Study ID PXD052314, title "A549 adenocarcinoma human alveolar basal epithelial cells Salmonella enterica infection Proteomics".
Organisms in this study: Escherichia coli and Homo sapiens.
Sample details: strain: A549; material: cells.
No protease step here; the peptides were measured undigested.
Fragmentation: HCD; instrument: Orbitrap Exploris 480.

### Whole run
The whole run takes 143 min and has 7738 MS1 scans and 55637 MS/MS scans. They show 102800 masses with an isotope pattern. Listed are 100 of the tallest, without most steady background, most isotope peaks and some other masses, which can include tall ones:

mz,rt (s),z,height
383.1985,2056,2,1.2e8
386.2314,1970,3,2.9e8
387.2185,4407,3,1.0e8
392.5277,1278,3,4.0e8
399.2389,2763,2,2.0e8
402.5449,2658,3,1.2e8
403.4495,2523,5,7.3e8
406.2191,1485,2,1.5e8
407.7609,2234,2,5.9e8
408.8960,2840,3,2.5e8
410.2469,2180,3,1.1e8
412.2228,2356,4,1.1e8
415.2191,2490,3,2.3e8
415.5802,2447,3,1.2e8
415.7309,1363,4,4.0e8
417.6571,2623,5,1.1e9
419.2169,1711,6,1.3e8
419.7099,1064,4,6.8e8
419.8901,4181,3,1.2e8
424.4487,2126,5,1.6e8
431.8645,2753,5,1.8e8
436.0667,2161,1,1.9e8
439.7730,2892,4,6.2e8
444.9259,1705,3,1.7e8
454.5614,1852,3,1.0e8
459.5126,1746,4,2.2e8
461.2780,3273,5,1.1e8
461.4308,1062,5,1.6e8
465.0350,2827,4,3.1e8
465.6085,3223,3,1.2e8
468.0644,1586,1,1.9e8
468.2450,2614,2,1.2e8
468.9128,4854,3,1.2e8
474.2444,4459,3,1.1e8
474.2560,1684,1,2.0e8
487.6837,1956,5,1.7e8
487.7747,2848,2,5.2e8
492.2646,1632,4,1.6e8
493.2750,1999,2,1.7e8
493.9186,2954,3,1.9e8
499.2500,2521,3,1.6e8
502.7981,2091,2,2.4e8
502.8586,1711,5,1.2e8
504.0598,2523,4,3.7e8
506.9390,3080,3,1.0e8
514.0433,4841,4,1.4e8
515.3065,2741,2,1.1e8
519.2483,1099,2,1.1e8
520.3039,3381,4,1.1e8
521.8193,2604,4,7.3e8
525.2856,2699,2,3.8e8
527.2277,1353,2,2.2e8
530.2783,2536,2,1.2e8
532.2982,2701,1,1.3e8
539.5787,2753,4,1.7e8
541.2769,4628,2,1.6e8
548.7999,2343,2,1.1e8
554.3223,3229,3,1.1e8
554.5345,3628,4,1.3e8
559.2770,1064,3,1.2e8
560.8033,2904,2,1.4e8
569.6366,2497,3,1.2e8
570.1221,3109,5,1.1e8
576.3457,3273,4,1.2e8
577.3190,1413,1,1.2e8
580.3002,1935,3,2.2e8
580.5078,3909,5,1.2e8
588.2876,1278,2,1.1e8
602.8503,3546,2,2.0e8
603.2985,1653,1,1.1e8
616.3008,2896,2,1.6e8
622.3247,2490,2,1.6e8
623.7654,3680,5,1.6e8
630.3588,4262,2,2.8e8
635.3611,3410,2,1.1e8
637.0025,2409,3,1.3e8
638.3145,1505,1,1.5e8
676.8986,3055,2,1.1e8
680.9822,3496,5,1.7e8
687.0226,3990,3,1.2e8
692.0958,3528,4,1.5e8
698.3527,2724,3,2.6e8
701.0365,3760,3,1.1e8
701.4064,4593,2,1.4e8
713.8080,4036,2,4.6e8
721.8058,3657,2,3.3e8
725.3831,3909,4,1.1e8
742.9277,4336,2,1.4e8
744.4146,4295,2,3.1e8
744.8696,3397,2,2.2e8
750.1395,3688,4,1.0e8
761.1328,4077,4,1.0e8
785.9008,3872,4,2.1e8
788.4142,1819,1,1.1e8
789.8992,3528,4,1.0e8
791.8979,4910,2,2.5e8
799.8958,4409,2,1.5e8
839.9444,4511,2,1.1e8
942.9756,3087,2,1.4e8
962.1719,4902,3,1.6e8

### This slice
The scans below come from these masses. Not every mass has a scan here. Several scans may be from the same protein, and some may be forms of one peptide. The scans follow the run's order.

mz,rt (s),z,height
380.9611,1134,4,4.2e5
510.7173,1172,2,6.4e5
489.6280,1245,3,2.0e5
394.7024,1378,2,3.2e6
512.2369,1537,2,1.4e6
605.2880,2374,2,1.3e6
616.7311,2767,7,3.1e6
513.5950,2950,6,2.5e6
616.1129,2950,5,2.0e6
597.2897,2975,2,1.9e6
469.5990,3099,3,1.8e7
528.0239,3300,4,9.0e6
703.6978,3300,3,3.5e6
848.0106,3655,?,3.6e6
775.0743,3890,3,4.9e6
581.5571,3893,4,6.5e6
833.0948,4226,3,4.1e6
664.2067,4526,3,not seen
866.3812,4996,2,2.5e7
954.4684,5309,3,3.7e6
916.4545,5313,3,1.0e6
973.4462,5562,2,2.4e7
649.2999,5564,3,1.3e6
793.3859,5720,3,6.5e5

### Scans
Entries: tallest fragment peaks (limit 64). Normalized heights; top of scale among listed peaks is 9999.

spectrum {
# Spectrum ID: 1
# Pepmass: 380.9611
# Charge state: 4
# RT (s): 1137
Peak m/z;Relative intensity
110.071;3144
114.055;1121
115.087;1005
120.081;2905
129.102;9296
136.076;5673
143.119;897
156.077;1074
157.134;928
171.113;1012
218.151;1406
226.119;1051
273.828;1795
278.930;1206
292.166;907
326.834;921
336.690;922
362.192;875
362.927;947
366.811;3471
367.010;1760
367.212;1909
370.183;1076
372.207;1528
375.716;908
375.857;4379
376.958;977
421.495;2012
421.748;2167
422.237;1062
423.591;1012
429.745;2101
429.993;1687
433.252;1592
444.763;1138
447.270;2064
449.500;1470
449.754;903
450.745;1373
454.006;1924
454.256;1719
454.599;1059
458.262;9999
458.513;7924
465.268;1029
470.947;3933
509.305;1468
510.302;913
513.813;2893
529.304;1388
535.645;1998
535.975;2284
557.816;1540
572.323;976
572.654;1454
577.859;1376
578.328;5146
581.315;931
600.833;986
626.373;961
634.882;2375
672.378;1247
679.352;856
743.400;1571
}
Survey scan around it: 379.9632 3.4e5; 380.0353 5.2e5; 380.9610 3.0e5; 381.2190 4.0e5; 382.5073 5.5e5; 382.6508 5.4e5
Proposed sequence: NKHVEAVAYYKKA
Assignment confidence: fairly confident
Alternative assignments: none in contention
Peak assignments: 136.076 = Imm-Y, 110.071 = Imm-H, 421.748 = y7++, 743.400 = y6+, 372.207 = y6++, 509.305 = y4+, 218.151 = y2+, 672.378 = y5+, 226.119 = b2-NH3+, 336.690 = y5++, 362.192 = b3-H2O+, 679.352 = b6+

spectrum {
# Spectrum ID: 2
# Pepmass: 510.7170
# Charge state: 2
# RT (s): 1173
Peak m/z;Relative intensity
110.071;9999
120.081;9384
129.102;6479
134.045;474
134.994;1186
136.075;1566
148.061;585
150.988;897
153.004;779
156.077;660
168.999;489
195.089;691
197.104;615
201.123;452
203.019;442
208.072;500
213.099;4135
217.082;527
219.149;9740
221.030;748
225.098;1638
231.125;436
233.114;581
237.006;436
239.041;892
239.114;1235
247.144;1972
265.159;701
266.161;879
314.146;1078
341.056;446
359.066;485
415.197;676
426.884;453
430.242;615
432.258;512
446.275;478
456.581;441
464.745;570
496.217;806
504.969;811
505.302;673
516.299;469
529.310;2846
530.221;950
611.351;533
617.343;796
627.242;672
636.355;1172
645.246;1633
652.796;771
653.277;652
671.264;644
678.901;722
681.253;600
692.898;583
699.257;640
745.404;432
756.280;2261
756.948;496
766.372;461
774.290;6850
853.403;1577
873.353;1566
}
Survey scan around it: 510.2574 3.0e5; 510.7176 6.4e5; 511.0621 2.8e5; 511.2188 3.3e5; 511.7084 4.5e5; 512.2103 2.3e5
Proposed sequence: FVEDDTTHG
Assignment confidence: confident
Alternative assignments: none in contention
Peak assignments: 110.071 = Imm-H, 219.149 = a2+, 120.081 = Imm-F, 774.290 = y7+, 213.099 = y2+, 756.280 = y7-H2O+, 247.144 = b2+, 645.246 = y6+, 873.353 = y8+, 239.114 = internal TH, 314.146 = y3+, 530.221 = y5+, 195.089 = y2-H2O+, 415.197 = y4+, 627.242 = y6-H2O+, 217.082 = internal DT

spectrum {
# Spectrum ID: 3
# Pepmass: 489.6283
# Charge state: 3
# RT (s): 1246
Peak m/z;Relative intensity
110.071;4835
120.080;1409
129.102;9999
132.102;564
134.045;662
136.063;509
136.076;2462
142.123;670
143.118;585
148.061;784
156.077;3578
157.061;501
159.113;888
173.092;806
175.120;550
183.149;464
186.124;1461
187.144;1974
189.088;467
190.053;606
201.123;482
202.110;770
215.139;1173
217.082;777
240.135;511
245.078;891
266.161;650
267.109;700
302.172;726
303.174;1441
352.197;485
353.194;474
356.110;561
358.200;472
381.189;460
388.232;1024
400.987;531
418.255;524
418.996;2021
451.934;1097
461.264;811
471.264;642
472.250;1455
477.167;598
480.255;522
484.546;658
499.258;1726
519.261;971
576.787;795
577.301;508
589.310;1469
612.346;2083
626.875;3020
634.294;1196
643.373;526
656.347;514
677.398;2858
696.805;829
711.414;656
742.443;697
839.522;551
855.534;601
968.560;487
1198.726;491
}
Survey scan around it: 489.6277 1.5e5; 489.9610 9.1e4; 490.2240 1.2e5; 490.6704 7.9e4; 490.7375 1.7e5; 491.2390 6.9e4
Proposed sequence: LTGKVEKVLSKQH
Assignment confidence: confident
Alternative assignments: none in contention
Peak assignments: 110.071 = Imm-H, 156.077 = y1+, 626.875 = y11++, 677.398 = y12++, 612.346 = y5+, 187.144 = a2+, 499.258 = y4+, 215.139 = b2+, 451.934 = y12+++, 267.109 = y2-NH3+, 711.414 = y6+, 855.534 = b8+, 839.522 = y7+, 968.560 = y8+

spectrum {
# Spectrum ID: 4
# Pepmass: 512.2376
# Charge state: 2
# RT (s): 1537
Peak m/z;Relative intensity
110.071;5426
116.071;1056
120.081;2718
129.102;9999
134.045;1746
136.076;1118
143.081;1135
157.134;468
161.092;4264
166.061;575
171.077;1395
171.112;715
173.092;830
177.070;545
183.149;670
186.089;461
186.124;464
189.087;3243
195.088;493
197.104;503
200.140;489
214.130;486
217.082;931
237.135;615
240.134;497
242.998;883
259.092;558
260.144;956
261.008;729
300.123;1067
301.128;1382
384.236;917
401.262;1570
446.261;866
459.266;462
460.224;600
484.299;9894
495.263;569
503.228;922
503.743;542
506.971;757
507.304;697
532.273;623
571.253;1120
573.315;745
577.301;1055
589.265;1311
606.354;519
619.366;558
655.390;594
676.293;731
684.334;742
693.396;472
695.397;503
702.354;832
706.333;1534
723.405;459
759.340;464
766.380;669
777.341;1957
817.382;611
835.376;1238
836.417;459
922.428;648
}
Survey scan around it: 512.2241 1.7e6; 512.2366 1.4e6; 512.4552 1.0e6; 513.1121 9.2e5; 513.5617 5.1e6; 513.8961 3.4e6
Proposed sequence: TSEEMKAID
Assignment confidence: confident
Alternative assignments: none in contention
Peak assignments: 161.092 = a2+, 189.087 = b2+, 777.341 = b7+, 134.045 = y1+, 706.333 = y6+, 171.077 = b2-H2O+, 835.376 = y7+, 300.123 = b3-H2O+, 577.301 = y5+, 503.228 = precursor-H2O++, 446.261 = y4+, 922.428 = y8+, 817.382 = y7-H2O+, 460.224 = internal EMKA, 759.340 = b7-H2O+

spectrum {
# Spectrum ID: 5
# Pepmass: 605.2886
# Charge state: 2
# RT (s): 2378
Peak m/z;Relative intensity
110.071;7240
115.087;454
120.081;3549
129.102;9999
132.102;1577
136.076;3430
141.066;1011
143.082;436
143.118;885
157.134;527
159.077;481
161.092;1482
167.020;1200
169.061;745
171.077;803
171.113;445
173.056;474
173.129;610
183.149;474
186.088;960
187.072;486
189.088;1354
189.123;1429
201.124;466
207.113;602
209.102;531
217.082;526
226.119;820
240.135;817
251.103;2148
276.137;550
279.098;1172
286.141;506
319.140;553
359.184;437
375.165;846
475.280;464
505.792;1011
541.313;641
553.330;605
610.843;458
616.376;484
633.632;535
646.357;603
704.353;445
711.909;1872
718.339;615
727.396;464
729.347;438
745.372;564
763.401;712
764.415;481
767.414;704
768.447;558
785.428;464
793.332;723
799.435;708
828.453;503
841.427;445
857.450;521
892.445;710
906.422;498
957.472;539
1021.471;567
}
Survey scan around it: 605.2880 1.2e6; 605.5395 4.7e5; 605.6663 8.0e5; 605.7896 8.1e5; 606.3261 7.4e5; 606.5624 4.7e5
Compared with scan 4, the neutral mass is about 186.10 Da heavier. Recurring here: scan 4's b2+. Moved by the same mass: that scan's y5+ to 763.401 (y7+ here), y6+ to 892.445 (y8+ here).
Proposed sequence: TSEEM[Oxidation]KAIDGL
Assignment confidence: confident
Alternative assignments: none in contention
Peak assignments: 132.102 = y1+, 161.092 = a2+, 189.123 = y2+, 189.088 = b2+, 171.077 = b2-H2O+, 793.332 = b7+, 763.401 = y7+, 892.445 = y8+, 286.141 = y3-H2O+, 906.422 = b8+, 616.376 = y6+, 171.113 = y2-H2O+, 729.347 = b7-CH4SO+

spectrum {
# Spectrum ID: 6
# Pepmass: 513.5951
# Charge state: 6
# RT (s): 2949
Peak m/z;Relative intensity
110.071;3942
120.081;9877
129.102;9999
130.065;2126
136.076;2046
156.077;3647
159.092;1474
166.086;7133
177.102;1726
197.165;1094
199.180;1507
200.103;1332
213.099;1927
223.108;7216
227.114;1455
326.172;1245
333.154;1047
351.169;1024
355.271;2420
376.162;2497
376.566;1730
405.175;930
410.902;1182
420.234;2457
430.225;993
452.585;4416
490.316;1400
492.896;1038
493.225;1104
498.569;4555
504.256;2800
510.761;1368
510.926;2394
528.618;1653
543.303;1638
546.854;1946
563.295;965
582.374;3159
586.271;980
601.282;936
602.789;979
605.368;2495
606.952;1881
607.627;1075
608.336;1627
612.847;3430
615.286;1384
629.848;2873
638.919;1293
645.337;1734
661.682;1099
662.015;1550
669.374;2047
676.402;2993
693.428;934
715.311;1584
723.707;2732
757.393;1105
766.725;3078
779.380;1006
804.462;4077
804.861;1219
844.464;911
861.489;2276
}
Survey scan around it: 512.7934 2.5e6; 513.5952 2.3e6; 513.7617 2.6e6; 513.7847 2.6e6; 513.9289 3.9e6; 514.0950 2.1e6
Proposed sequence: SRWLKTRQVCPLDNREWEFQKYGH
Assignment confidence: confident
Alternative assignments: none in contention
Peak assignments: 120.081 = Imm-F, 498.569 = y11+++, 452.585 = b11+++, 110.071 = Imm-H, 156.077 = y1+, 766.725 = b18+++, 629.848 = b10++, 504.256 = y4+, 723.707 = b17+++, 376.162 = y3+, 420.234 = b10+++, 510.926 = precursor-NH3^6 M+1, 669.374 = b11-H2O++, 136.076 = Imm-Y, 213.099 = y2+, 606.952 = y14+++, 528.618 = b13+++, 543.303 = b4+, 662.015 = b16+++ M+1, 159.092 = Imm-W, 227.114 = b2-NH3+, 615.286 = y5-NH3+, 510.761 = precursor-NH3^6, 326.172 = internal PLD, 804.861 = y12++, 661.682 = b16+++, 779.380 = y6+, 430.225 = b3+, 586.271 = internal NREW, 405.175 = internal EFQ
Likely also present: KIISYAQGF, 2+, precursor 513.78. Ions: 166.086 = y1+, 223.108 = y2+, 351.169 = y3+, 355.271 = b3+, 605.368 = b5+, 676.402 = b6+, 804.462 = b7+, 861.489 = b8+

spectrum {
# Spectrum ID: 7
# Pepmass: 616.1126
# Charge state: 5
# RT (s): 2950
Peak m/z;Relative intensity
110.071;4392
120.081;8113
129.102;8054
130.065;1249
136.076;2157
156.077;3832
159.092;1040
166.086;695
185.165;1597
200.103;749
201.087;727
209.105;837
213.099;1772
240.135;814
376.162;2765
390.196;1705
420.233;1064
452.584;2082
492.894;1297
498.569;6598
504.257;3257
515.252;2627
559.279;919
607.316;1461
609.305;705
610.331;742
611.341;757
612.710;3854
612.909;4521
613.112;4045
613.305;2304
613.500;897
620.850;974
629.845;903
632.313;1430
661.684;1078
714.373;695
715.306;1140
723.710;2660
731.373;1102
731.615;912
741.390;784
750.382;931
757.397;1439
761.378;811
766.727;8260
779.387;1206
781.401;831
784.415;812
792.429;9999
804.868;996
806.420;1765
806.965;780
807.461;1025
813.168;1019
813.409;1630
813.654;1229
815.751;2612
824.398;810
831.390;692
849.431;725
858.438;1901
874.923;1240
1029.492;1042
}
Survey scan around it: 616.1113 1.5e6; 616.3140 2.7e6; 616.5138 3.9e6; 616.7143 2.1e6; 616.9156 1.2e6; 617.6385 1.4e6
Same neutral mass as scan 6, in a different charge state and at about the same time. Recurring here: scan 6's b18+++, y1+, y2+, y3+, y4+, y6+, y11+++ and y12++.
Proposed sequence: SRWLKTRQVCPLDNREWEFQKYGH
Assignment confidence: confident
Alternative assignments: none in contention
Peak assignments: 792.429 = b13++, 766.727 = b18+++, 120.081 = Imm-F, 498.569 = y11+++, 612.909 = precursor-NH3^5 M+1, 110.071 = Imm-H, 613.112 = precursor-NH3^5 M+2, 612.710 = precursor-NH3^5, 156.077 = y1+, 504.257 = y4+, 376.162 = y3+, 723.710 = b17+++, 815.751 = b19+++, 136.076 = Imm-Y, 452.584 = b11+++, 858.438 = b20+++, 213.099 = y2+, 390.196 = y6++, 632.313 = y5+, 779.387 = y6+, 661.684 = b16+++, 420.233 = b10+++, 159.092 = Imm-W, 804.868 = y12++, 629.845 = b10++

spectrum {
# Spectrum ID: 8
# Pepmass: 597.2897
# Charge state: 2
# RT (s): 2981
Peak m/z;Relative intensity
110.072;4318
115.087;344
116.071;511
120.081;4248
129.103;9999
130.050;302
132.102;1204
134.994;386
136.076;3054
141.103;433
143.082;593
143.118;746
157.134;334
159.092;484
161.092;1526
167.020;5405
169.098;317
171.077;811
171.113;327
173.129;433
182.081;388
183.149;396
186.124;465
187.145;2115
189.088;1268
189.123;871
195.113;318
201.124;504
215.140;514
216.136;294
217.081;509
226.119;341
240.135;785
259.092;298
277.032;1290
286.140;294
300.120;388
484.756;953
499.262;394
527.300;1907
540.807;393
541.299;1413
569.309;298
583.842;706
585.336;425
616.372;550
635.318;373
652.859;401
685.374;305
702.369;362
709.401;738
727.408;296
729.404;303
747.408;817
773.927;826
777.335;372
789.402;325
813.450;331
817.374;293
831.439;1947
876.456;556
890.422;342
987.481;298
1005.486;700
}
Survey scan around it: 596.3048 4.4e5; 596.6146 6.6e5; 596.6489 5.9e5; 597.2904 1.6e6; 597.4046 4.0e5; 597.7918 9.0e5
Relative to scan 5, this peptide measures about 16.00 Da lighter. Recurring here: that scan's b2+, y1+, y2+ and y6+. Shifted by that mass: scan 5's b7+ to 777.335, b8+ to 890.422, y7+ to 747.408, y8+ to 876.456.
Proposed sequence: TSEEMKAIDGL
Assignment confidence: confident
Alternative assignments: none in contention
Peak assignments: 161.092 = a2+, 189.088 = b2+, 132.102 = y1+, 189.123 = y2+, 747.408 = y7+, 171.077 = b2-H2O+, 1005.486 = y9+, 876.456 = y8+, 616.372 = y6+, 300.120 = b3-H2O+, 777.335 = b7+, 890.422 = b8+, 171.113 = y2-H2O+, 729.404 = y7-H2O+, 987.481 = y9-H2O+, 286.140 = y3-H2O+

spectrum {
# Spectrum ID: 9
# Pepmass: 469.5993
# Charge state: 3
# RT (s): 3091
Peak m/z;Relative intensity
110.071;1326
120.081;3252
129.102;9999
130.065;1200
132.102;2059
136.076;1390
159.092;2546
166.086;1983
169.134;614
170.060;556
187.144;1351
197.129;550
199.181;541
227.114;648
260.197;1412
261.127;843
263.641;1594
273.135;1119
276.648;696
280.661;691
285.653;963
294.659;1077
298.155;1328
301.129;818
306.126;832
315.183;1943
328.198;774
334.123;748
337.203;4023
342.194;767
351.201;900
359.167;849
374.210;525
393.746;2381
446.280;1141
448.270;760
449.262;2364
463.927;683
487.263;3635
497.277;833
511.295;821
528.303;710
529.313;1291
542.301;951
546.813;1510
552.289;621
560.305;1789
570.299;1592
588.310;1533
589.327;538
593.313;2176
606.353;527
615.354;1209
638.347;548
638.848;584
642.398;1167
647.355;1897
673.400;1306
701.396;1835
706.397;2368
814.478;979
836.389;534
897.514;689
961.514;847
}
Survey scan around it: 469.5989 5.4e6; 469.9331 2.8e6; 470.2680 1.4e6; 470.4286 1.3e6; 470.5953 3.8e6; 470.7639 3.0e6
Proposed sequence: SRDKTIIM[Oxidation]WKL
Assignment confidence: fairly confident
Alternative assignments: none in contention
Peak assignments: 487.263 = b4+, 159.092 = Imm-W, 706.397 = y5+, 593.313 = y4+, 132.102 = y1+, 701.396 = b6+, 570.299 = b5-H2O+, 588.310 = b5+, 260.197 = y2+, 673.400 = a6+, 529.313 = y4-CH4SO+, 642.398 = y5-CH4SO+, 446.280 = y3+, 294.659 = b5++, 814.478 = b7+, 285.653 = b5-H2O++, 351.201 = b6++, 359.167 = b3+, 961.514 = b8+, 342.194 = b6-H2O++, 897.514 = b8-CH4SO+, 463.927 = precursor-NH3+++, 227.114 = b2-NH3+, 638.848 = b10++ M+1, 638.347 = b10++, 374.210 = internal IIM[Oxidation]

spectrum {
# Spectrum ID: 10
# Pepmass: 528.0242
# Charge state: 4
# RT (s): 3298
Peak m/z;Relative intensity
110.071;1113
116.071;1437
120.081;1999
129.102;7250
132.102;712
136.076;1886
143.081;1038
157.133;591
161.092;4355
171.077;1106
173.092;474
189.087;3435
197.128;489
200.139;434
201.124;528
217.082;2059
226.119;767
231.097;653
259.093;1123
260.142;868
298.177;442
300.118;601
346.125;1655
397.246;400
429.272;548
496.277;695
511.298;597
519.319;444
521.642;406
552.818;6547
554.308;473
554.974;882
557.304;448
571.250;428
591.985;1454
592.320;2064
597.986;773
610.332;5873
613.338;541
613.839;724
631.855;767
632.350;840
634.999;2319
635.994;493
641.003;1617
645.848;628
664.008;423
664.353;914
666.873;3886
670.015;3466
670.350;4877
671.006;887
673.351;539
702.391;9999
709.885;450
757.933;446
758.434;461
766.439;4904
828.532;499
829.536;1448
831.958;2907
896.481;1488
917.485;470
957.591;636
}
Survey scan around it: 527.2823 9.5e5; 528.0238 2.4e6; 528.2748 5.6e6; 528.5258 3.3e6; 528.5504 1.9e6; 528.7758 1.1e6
Proposed sequence: TSEEMKAIDGLNRNVRYL
Assignment confidence: confident
Alternative assignments: none in contention
Peak assignments: 702.391 = y12++, 552.818 = y9++, 610.332 = y10++, 766.439 = y13++, 670.350 = y17+++ M+1, 161.092 = a2+, 666.873 = y11++, 670.015 = y17+++, 189.087 = b2+, 831.958 = y14++, 217.082 = internal SE, 136.076 = Imm-Y, 346.125 = internal SEE, 641.003 = y16+++, 896.481 = y15++, 259.093 = internal EE, 171.077 = b2-H2O+, 554.974 = y14+++, 260.142 = internal MK, 597.986 = y15+++, 132.102 = y1+, 231.097 = internal EE-CO, 300.118 = b3-H2O+, 511.298 = y13+++, 758.434 = y13-NH3++ M+1, 757.933 = y13-NH3++, 200.139 = internal KA

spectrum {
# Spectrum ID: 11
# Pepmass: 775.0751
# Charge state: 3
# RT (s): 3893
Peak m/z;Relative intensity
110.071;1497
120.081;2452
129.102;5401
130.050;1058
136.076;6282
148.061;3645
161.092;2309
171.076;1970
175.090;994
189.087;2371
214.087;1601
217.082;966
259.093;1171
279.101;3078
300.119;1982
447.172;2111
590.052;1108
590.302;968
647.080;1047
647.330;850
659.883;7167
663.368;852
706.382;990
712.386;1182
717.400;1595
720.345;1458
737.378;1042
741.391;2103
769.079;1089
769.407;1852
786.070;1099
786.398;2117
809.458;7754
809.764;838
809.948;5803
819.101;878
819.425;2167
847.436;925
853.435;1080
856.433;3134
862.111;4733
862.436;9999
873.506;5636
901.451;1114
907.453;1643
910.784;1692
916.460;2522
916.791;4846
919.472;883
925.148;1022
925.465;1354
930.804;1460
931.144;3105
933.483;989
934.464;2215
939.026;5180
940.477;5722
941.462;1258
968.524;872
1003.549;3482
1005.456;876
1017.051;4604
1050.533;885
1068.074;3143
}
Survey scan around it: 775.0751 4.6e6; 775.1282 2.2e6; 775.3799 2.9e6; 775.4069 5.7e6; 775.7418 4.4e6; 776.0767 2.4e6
Compared with scan 10, the neutral mass is about 214.14 Da heavier. Shared peaks include that scan's b2+. Shifted by that mass, divided by the ion's charge: that scan's y9++ to 659.883 (y11++ here), y10++ to 717.400 (y12++ here), y12++ to 809.458 (y14++ here), y13++ to 873.506 (y15++ here), y14++ to 939.026 (y16++ here).
Proposed sequence: TSEEMKAIDGLNRNVRYLTL
Assignment confidence: fairly confident
Alternative assignments: none in contention
Peak assignments: 809.458 = y14++, 659.883 = y11++, 136.076 = Imm-Y, 873.506 = y15++, 939.026 = y16++, 1003.549 = y17++, 1068.074 = y18++, 189.087 = b2+, 161.092 = a2+, 447.172 = b4+, 741.391 = y19+++, 300.119 = b3-H2O+, 171.076 = b2-H2O+, 717.400 = y12++, 712.386 = y18+++, 1005.456 = b9+

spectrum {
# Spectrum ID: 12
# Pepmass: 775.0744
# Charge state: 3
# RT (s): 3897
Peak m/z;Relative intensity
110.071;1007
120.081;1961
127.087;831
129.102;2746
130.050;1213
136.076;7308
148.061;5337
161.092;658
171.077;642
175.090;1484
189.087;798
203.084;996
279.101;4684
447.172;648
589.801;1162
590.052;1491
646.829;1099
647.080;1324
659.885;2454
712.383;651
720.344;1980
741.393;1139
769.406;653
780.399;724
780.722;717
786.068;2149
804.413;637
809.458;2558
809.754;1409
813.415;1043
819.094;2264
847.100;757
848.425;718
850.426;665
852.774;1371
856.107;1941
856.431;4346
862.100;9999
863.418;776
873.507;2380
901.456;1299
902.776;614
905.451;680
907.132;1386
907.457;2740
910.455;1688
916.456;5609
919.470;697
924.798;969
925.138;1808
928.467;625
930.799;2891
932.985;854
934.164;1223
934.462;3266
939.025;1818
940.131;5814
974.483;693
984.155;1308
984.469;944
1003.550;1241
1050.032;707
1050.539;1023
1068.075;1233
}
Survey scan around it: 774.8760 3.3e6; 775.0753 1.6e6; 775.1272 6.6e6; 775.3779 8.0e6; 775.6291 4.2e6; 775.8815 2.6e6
Same precursor as scan 11 and at about the same time. Recurring here: that scan's y11++, y14++, y15++, y16++, y17++, y18++, y18+++ and y19+++.
Proposed sequence: TSEEMKAIDGLNRNVRYLTL
Assignment confidence: fairly confident
Alternative assignments: none in contention
Peak assignments: 136.076 = Imm-Y, 809.458 = y14++, 659.885 = y11++, 873.507 = y15++, 939.025 = y16++, 1003.550 = y17++, 1068.075 = y18++, 741.393 = y19+++, 189.087 = b2+, 161.092 = a2+, 769.406 = precursor-NH3+++, 712.383 = y18+++, 447.172 = b4+, 171.077 = b2-H2O+

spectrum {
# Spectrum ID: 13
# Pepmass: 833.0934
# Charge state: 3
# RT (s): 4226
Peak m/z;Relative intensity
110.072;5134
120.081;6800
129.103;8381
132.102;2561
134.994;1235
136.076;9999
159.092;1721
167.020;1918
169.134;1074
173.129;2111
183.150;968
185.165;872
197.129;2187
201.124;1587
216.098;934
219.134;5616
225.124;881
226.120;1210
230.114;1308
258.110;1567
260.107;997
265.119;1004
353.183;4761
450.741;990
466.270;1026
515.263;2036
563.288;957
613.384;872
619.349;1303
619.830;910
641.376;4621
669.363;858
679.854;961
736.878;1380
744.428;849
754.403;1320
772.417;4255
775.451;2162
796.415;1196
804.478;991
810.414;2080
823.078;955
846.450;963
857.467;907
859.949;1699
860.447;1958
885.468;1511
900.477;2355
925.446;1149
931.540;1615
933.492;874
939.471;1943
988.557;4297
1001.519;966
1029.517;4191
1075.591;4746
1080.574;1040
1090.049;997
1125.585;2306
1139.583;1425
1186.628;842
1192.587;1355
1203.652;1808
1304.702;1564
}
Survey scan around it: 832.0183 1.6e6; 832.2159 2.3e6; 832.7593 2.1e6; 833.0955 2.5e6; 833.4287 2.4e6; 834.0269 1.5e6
Proposed sequence: no peptide assigned

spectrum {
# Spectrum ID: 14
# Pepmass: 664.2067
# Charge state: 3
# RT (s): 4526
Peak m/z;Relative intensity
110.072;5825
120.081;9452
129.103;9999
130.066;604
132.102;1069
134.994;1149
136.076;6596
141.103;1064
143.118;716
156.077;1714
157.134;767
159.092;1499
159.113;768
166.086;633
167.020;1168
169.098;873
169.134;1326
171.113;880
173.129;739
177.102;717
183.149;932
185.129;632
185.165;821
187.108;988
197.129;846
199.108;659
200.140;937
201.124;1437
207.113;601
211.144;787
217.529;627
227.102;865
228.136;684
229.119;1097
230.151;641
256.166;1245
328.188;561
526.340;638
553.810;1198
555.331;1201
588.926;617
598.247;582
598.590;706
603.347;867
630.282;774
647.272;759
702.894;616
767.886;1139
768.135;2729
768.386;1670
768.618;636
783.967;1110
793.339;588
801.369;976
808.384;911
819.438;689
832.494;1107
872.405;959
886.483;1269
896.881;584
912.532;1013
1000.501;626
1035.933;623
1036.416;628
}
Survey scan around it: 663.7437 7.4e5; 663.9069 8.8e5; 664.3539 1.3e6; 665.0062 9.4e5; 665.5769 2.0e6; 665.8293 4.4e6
Proposed sequence: no peptide assigned

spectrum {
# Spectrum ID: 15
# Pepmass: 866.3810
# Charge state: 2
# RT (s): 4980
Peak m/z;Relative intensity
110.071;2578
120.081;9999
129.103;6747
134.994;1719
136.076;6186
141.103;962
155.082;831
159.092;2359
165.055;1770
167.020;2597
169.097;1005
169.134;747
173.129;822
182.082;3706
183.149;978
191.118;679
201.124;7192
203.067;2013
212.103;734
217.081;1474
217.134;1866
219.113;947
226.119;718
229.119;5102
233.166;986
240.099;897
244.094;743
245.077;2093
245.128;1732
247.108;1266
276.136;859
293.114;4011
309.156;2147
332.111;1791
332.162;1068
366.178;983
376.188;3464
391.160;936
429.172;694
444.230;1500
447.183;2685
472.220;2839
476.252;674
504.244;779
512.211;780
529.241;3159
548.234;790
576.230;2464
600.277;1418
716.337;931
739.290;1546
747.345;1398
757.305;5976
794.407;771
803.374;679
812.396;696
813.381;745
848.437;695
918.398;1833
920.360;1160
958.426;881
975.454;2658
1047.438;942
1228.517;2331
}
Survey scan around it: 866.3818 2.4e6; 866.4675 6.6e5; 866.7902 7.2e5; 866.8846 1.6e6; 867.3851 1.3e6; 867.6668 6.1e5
Proposed sequence: DIFAGPPNYPFSDEY
Assignment confidence: fairly confident
Alternative assignments: none in contention
Peak assignments: 120.081 = Imm-F, 201.124 = a2+, 136.076 = Imm-Y, 757.305 = y6+, 229.119 = b2+, 293.114 = y2-H2O+, 182.082 = y1+, 376.188 = b3+, 472.220 = internal PPNY, 975.454 = b9+, 576.230 = internal PFSDE, 1228.517 = y10+, 309.156 = internal PPN, 245.077 = internal DE, 203.067 = internal SD, 217.134 = internal PF-CO, 332.111 = internal SDE, 245.128 = internal PF, 739.290 = y6-H2O+, 217.081 = internal DE-CO, 920.360 = y7+, 332.162 = internal PFS, 366.178 = internal GPPN, 219.113 = internal FA, 716.337 = internal PPNYPF, 958.426 = b9-NH3+, 276.136 = internal FAG, 155.082 = internal GP, 504.244 = b5+, 212.103 = internal PN, 226.119 = internal AGP, 812.396 = b8+, 191.118 = internal FA-CO, 476.252 = a5+

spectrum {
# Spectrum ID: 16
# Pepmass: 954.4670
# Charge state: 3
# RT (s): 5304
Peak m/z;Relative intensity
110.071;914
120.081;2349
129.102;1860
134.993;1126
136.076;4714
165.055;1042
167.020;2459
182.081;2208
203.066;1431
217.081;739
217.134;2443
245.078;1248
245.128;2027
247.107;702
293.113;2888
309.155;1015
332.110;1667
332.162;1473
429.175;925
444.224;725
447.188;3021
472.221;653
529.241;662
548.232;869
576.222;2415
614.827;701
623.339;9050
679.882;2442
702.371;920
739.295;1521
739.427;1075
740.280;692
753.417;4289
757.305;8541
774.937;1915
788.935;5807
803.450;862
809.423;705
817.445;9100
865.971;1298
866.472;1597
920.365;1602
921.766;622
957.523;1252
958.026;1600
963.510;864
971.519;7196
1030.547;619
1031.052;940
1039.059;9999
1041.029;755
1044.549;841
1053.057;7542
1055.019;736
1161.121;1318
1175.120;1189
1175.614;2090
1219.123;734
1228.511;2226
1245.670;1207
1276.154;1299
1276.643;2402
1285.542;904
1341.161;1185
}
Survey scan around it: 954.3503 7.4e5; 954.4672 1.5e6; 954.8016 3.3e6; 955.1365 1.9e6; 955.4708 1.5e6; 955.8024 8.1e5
Against scan 15, this peptide measures about 1129.63 Da heavier. Shared peaks include that scan's y1+, y6+, y7+ and y10+.
Proposed sequence: NRNVRYLTLDIFAGPPNYPFSDEY
Assignment confidence: fairly confident
Alternative assignments: none in contention
Peak assignments: 817.445 = b14++, 623.339 = b10++, 757.305 = y6+, 1053.057 = b18++, 971.519 = b17++, 788.935 = b13++, 136.076 = Imm-Y, 753.417 = b12++, 447.188 = internal PFSD, 293.113 = y2-H2O+, 217.134 = internal PF-CO, 679.882 = b11++, 120.081 = Imm-F, 1228.511 = y10+, 182.081 = y1+, 1175.614 = b20++ M+1, 245.128 = internal PF, 332.110 = internal SDE, 920.365 = y7+, 866.472 = b15++ M+1, 739.295 = y6-H2O+, 332.162 = internal PFS, 203.066 = internal SD, 865.971 = b15++, 245.078 = internal DE, 1245.670 = b10+, 1175.120 = b20++, 309.155 = internal PPN, 1285.542 = y11+, 217.081 = internal DE-CO, 614.827 = b10-NH3++, 472.221 = internal PPNY

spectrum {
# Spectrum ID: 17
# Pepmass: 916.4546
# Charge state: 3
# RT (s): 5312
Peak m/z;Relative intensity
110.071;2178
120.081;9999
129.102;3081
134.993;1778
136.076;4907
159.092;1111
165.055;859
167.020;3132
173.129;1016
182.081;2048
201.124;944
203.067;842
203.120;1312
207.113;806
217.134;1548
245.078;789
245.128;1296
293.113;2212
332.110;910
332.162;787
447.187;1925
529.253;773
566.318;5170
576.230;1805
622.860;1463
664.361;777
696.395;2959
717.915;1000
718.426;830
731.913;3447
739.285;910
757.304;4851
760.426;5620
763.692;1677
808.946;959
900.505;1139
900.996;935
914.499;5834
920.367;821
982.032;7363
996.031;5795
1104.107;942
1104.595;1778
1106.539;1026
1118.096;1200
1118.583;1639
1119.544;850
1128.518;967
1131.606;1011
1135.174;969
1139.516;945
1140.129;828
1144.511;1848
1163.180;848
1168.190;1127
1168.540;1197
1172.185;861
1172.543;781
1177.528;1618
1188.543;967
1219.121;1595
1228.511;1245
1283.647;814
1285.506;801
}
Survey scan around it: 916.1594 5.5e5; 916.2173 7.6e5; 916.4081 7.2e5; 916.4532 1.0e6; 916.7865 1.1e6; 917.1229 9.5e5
Against scan 16, the neutral mass is about 114.04 Da lighter. Shared peaks include that scan's y1+, y6+, y7+ and y10+. Moved by the same mass, divided by the ion's charge: that scan's b10++ to 566.318 (b9++ here), b11++ to 622.860 (b10++ here), b12++ to 696.395 (b11++ here), b13++ to 731.913 (b12++ here), b14++ to 760.426 (b13++ here).
Proposed sequence: RNVRYLTLDIFAGPPNYPFSDEY
Assignment confidence: confident
Alternative assignments: none in contention
Peak assignments: 120.081 = Imm-F, 914.499 = b16++, 996.031 = b17++, 760.426 = b13++, 566.318 = b9++, 136.076 = Imm-Y, 757.304 = y6+, 731.913 = b12++, 696.395 = b11++, 293.113 = y2-H2O+, 182.081 = y1+, 447.187 = internal PFSD, 576.230 = internal PFSDE, 1219.121 = b21++, 217.134 = internal PF-CO, 622.860 = b10++, 245.128 = internal PF, 1228.511 = y10+, 1118.096 = b19++, 808.946 = b14++, 332.110 = internal SDE, 203.067 = internal SD, 920.367 = y7+, 1283.647 = b22++, 245.078 = internal DE, 332.162 = internal PFS

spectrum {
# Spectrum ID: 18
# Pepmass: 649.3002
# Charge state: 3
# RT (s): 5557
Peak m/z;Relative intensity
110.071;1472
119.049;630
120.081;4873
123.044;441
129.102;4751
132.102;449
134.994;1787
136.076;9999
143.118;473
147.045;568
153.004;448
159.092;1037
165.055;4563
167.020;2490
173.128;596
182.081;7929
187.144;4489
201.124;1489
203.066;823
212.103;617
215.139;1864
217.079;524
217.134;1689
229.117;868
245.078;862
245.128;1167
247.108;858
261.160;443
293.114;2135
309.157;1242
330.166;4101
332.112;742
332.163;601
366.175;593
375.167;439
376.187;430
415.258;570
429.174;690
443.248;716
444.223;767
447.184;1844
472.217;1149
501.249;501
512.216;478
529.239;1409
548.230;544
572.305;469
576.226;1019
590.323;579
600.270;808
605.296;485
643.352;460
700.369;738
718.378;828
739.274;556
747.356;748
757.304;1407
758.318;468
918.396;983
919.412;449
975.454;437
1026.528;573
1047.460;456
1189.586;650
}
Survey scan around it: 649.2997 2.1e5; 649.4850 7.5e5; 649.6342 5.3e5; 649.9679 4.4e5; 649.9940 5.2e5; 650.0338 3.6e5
Against scan 15, the neutral mass is about 214.13 Da heavier. The peaks in common include that scan's y1+ and y6+. Shifted by that mass: that scan's b2+ to 443.248 (b4+ here), b3+ to 590.323 (b5+ here), b5+ to 718.378 (b7+ here), b8+ to 1026.528 (b10+ here), b9+ to 1189.586 (b11+ here).
Proposed sequence: TLDIFAGPPNYPFSDEY
Assignment confidence: confident
Alternative assignments: none in contention
Peak assignments: 136.076 = Imm-Y, 182.081 = y1+, 120.081 = Imm-F, 187.144 = a2+, 330.166 = b3+, 293.114 = y2-H2O+, 215.139 = b2+, 447.184 = internal PFSD, 217.134 = internal PF-CO, 201.124 = internal LD-CO, 757.304 = y6+, 309.157 = internal PPN, 245.128 = internal PF, 472.217 = internal PPNY, 576.226 = internal PFSDE, 229.117 = internal LD, 245.078 = internal DE, 718.378 = b7+, 203.066 = internal SD, 332.112 = internal SDE, 700.369 = b7-H2O+, 443.248 = b4+, 1189.586 = b11+, 212.103 = internal PN, 332.163 = internal PFS, 366.175 = internal GPPN, 590.323 = b5+, 1026.528 = b10+, 415.258 = a4+, 572.305 = b5-H2O+, 643.352 = b6-H2O+, 261.160 = internal IF, 375.167 = internal PNY, 376.187 = internal DIF

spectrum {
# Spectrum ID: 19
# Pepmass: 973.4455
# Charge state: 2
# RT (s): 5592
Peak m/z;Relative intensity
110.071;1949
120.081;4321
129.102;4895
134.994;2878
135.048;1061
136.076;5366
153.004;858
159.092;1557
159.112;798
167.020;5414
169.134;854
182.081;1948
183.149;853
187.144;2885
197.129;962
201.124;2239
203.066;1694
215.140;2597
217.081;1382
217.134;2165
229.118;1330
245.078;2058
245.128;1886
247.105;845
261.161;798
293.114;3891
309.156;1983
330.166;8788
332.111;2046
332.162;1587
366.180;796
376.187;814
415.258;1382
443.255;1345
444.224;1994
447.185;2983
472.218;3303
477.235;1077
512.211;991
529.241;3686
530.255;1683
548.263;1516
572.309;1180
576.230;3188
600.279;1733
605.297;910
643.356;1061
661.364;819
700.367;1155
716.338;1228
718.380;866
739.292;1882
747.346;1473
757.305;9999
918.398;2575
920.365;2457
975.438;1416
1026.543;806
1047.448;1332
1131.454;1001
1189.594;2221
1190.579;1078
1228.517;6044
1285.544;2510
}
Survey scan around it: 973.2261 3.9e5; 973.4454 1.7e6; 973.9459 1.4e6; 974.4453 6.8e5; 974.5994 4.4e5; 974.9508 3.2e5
The same neutral mass as scan 18, in a different charge state. The peaks in common include scan 18's b2+, b3+, b4+, b7+, b11+, y1+ and y6+.
Proposed sequence: TLDIFAGPPNYPFSDEY
Assignment confidence: confident
Alternative assignments: none in contention
Peak assignments: 757.305 = y6+, 330.166 = b3+, 1228.517 = y10+, 136.076 = Imm-Y, 120.081 = Imm-F, 293.114 = y2-H2O+, 472.218 = internal PPNY, 576.230 = internal PFSDE, 187.144 = a2+, 215.140 = b2+, 1285.544 = y11+, 920.365 = y7+, 201.124 = internal LD-CO, 1189.594 = b11+, 217.134 = internal PF-CO, 245.078 = internal DE, 332.111 = internal SDE, 309.156 = internal PPN, 182.081 = y1+, 245.128 = internal PF, 739.292 = y6-H2O+, 203.066 = internal SD, 332.162 = internal PFS, 217.081 = internal DE-CO, 415.258 = a4+, 443.255 = b4+, 229.118 = internal LD, 716.338 = internal PPNYPF, 572.309 = b5-H2O+, 700.367 = b7-H2O+, 1131.454 = y9+, 197.129 = b2-H2O+, 718.380 = b7+, 661.364 = b6+, 376.187 = internal DIF, 261.161 = internal IF, 366.180 = internal GPPN

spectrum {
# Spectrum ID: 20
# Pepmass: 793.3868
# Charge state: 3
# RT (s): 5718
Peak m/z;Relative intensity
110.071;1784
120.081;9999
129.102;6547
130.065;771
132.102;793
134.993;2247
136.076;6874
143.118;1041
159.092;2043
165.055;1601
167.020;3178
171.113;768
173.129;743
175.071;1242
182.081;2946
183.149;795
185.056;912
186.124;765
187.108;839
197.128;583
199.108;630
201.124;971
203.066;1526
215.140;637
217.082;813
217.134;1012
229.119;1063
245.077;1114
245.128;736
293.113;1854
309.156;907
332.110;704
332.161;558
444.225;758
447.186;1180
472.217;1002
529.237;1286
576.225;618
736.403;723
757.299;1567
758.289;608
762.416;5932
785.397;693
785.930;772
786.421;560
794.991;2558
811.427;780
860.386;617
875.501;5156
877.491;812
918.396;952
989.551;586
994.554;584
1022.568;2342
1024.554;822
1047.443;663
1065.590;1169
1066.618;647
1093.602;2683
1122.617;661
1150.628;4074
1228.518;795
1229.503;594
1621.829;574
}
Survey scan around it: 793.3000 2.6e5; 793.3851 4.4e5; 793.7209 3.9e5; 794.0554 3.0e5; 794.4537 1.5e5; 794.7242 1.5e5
Relative to scan 17, this peptide measures about 369.20 Da lighter. Recurring here: scan 17's y1+, y6+ and y10+. Moved by the same mass, divided by the ion's charge: that scan's b17++ to 811.427 (b14++ here).
Proposed sequence: RYLTLDIFAGPPNYPFSDEY
Assignment confidence: fairly confident
Alternative assignments: none in contention
Peak assignments: 120.081 = Imm-F, 136.076 = Imm-Y, 762.416 = b6+, 875.501 = b7+, 1150.628 = b10+, 182.081 = y1+, 1093.602 = b9+, 1022.568 = b8+, 293.113 = y2-H2O+, 757.299 = y6+, 203.066 = internal SD, 175.071 = internal SD-CO, 447.186 = internal PFSD, 245.077 = internal DE, 229.119 = internal LD, 217.134 = b3++, 472.217 = internal PPNY, 201.124 = internal LD-CO, 185.056 = internal SD-H2O, 309.156 = internal PPN, 217.082 = internal DE-CO, 1228.518 = y10+, 811.427 = b14++, 245.128 = internal PF, 332.110 = internal SDE, 215.140 = internal LT, 197.128 = internal LT-H2O, 1621.829 = b14+, 332.161 = internal PFS

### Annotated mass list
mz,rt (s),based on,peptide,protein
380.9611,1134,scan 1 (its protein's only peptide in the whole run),NKHVEAVAYYKKA,SGTA (rests on one peptide)
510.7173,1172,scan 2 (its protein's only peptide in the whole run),FVEDDTTHG,SMC3 (rests on one peptide)
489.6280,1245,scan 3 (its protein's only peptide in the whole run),LTGKVEKVLSKQH,ATG16L1 (rests on one peptide)
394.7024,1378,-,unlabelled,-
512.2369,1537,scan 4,TSEEMKAID,AKR1C1 (or a close relative)
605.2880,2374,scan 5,TSEEM[Oxidation]KAIDGL,AKR1C1 (or a close relative)
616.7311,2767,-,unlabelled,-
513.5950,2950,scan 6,SRWLKTRQVCPLDNREWEFQKYGH,RBX1
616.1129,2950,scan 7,SRWLKTRQVCPLDNREWEFQKYGH,RBX1
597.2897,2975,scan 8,TSEEMKAIDGL,AKR1C1 (or a close relative)
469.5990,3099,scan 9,SRDKTIIM[Oxidation]WKL,RACK1
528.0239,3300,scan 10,TSEEMKAIDGLNRNVRYL,AKR1C1 (or a close relative)
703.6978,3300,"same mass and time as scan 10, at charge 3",TSEEMKAIDGLNRNVRYL,AKR1C1 (or a close relative)
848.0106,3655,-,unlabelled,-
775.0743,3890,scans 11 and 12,TSEEMKAIDGLNRNVRYLTL,AKR1C1 (or a close relative)
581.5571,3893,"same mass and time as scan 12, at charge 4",TSEEMKAIDGLNRNVRYLTL,AKR1C1 (or a close relative)
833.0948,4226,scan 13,unlabelled,-
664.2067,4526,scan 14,unlabelled,-
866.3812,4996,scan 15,DIFAGPPNYPFSDEY,AKR1C1 (or a close relative)
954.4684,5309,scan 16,NRNVRYLTLDIFAGPPNYPFSDEY,AKR1C1 (or a close relative)
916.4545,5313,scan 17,RNVRYLTLDIFAGPPNYPFSDEY,AKR1C1 (or a close relative)
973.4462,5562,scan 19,TLDIFAGPPNYPFSDEY,AKR1C1 (or a close relative)
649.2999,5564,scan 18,TLDIFAGPPNYPFSDEY,AKR1C1 (or a close relative)
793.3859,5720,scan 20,RYLTLDIFAGPPNYPFSDEY,AKR1C1 (or a close relative)

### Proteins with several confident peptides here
- Scans 4, 5, 8, 10, 11, 12, 15, 16, 17, 18, 19 and 20: 9 peptides of Aldo-keto reductase family 1 member C1 (AKR1C1, Q04828). These scans cover residues 289-323 of its 323 residues. Each could also come from a close relative.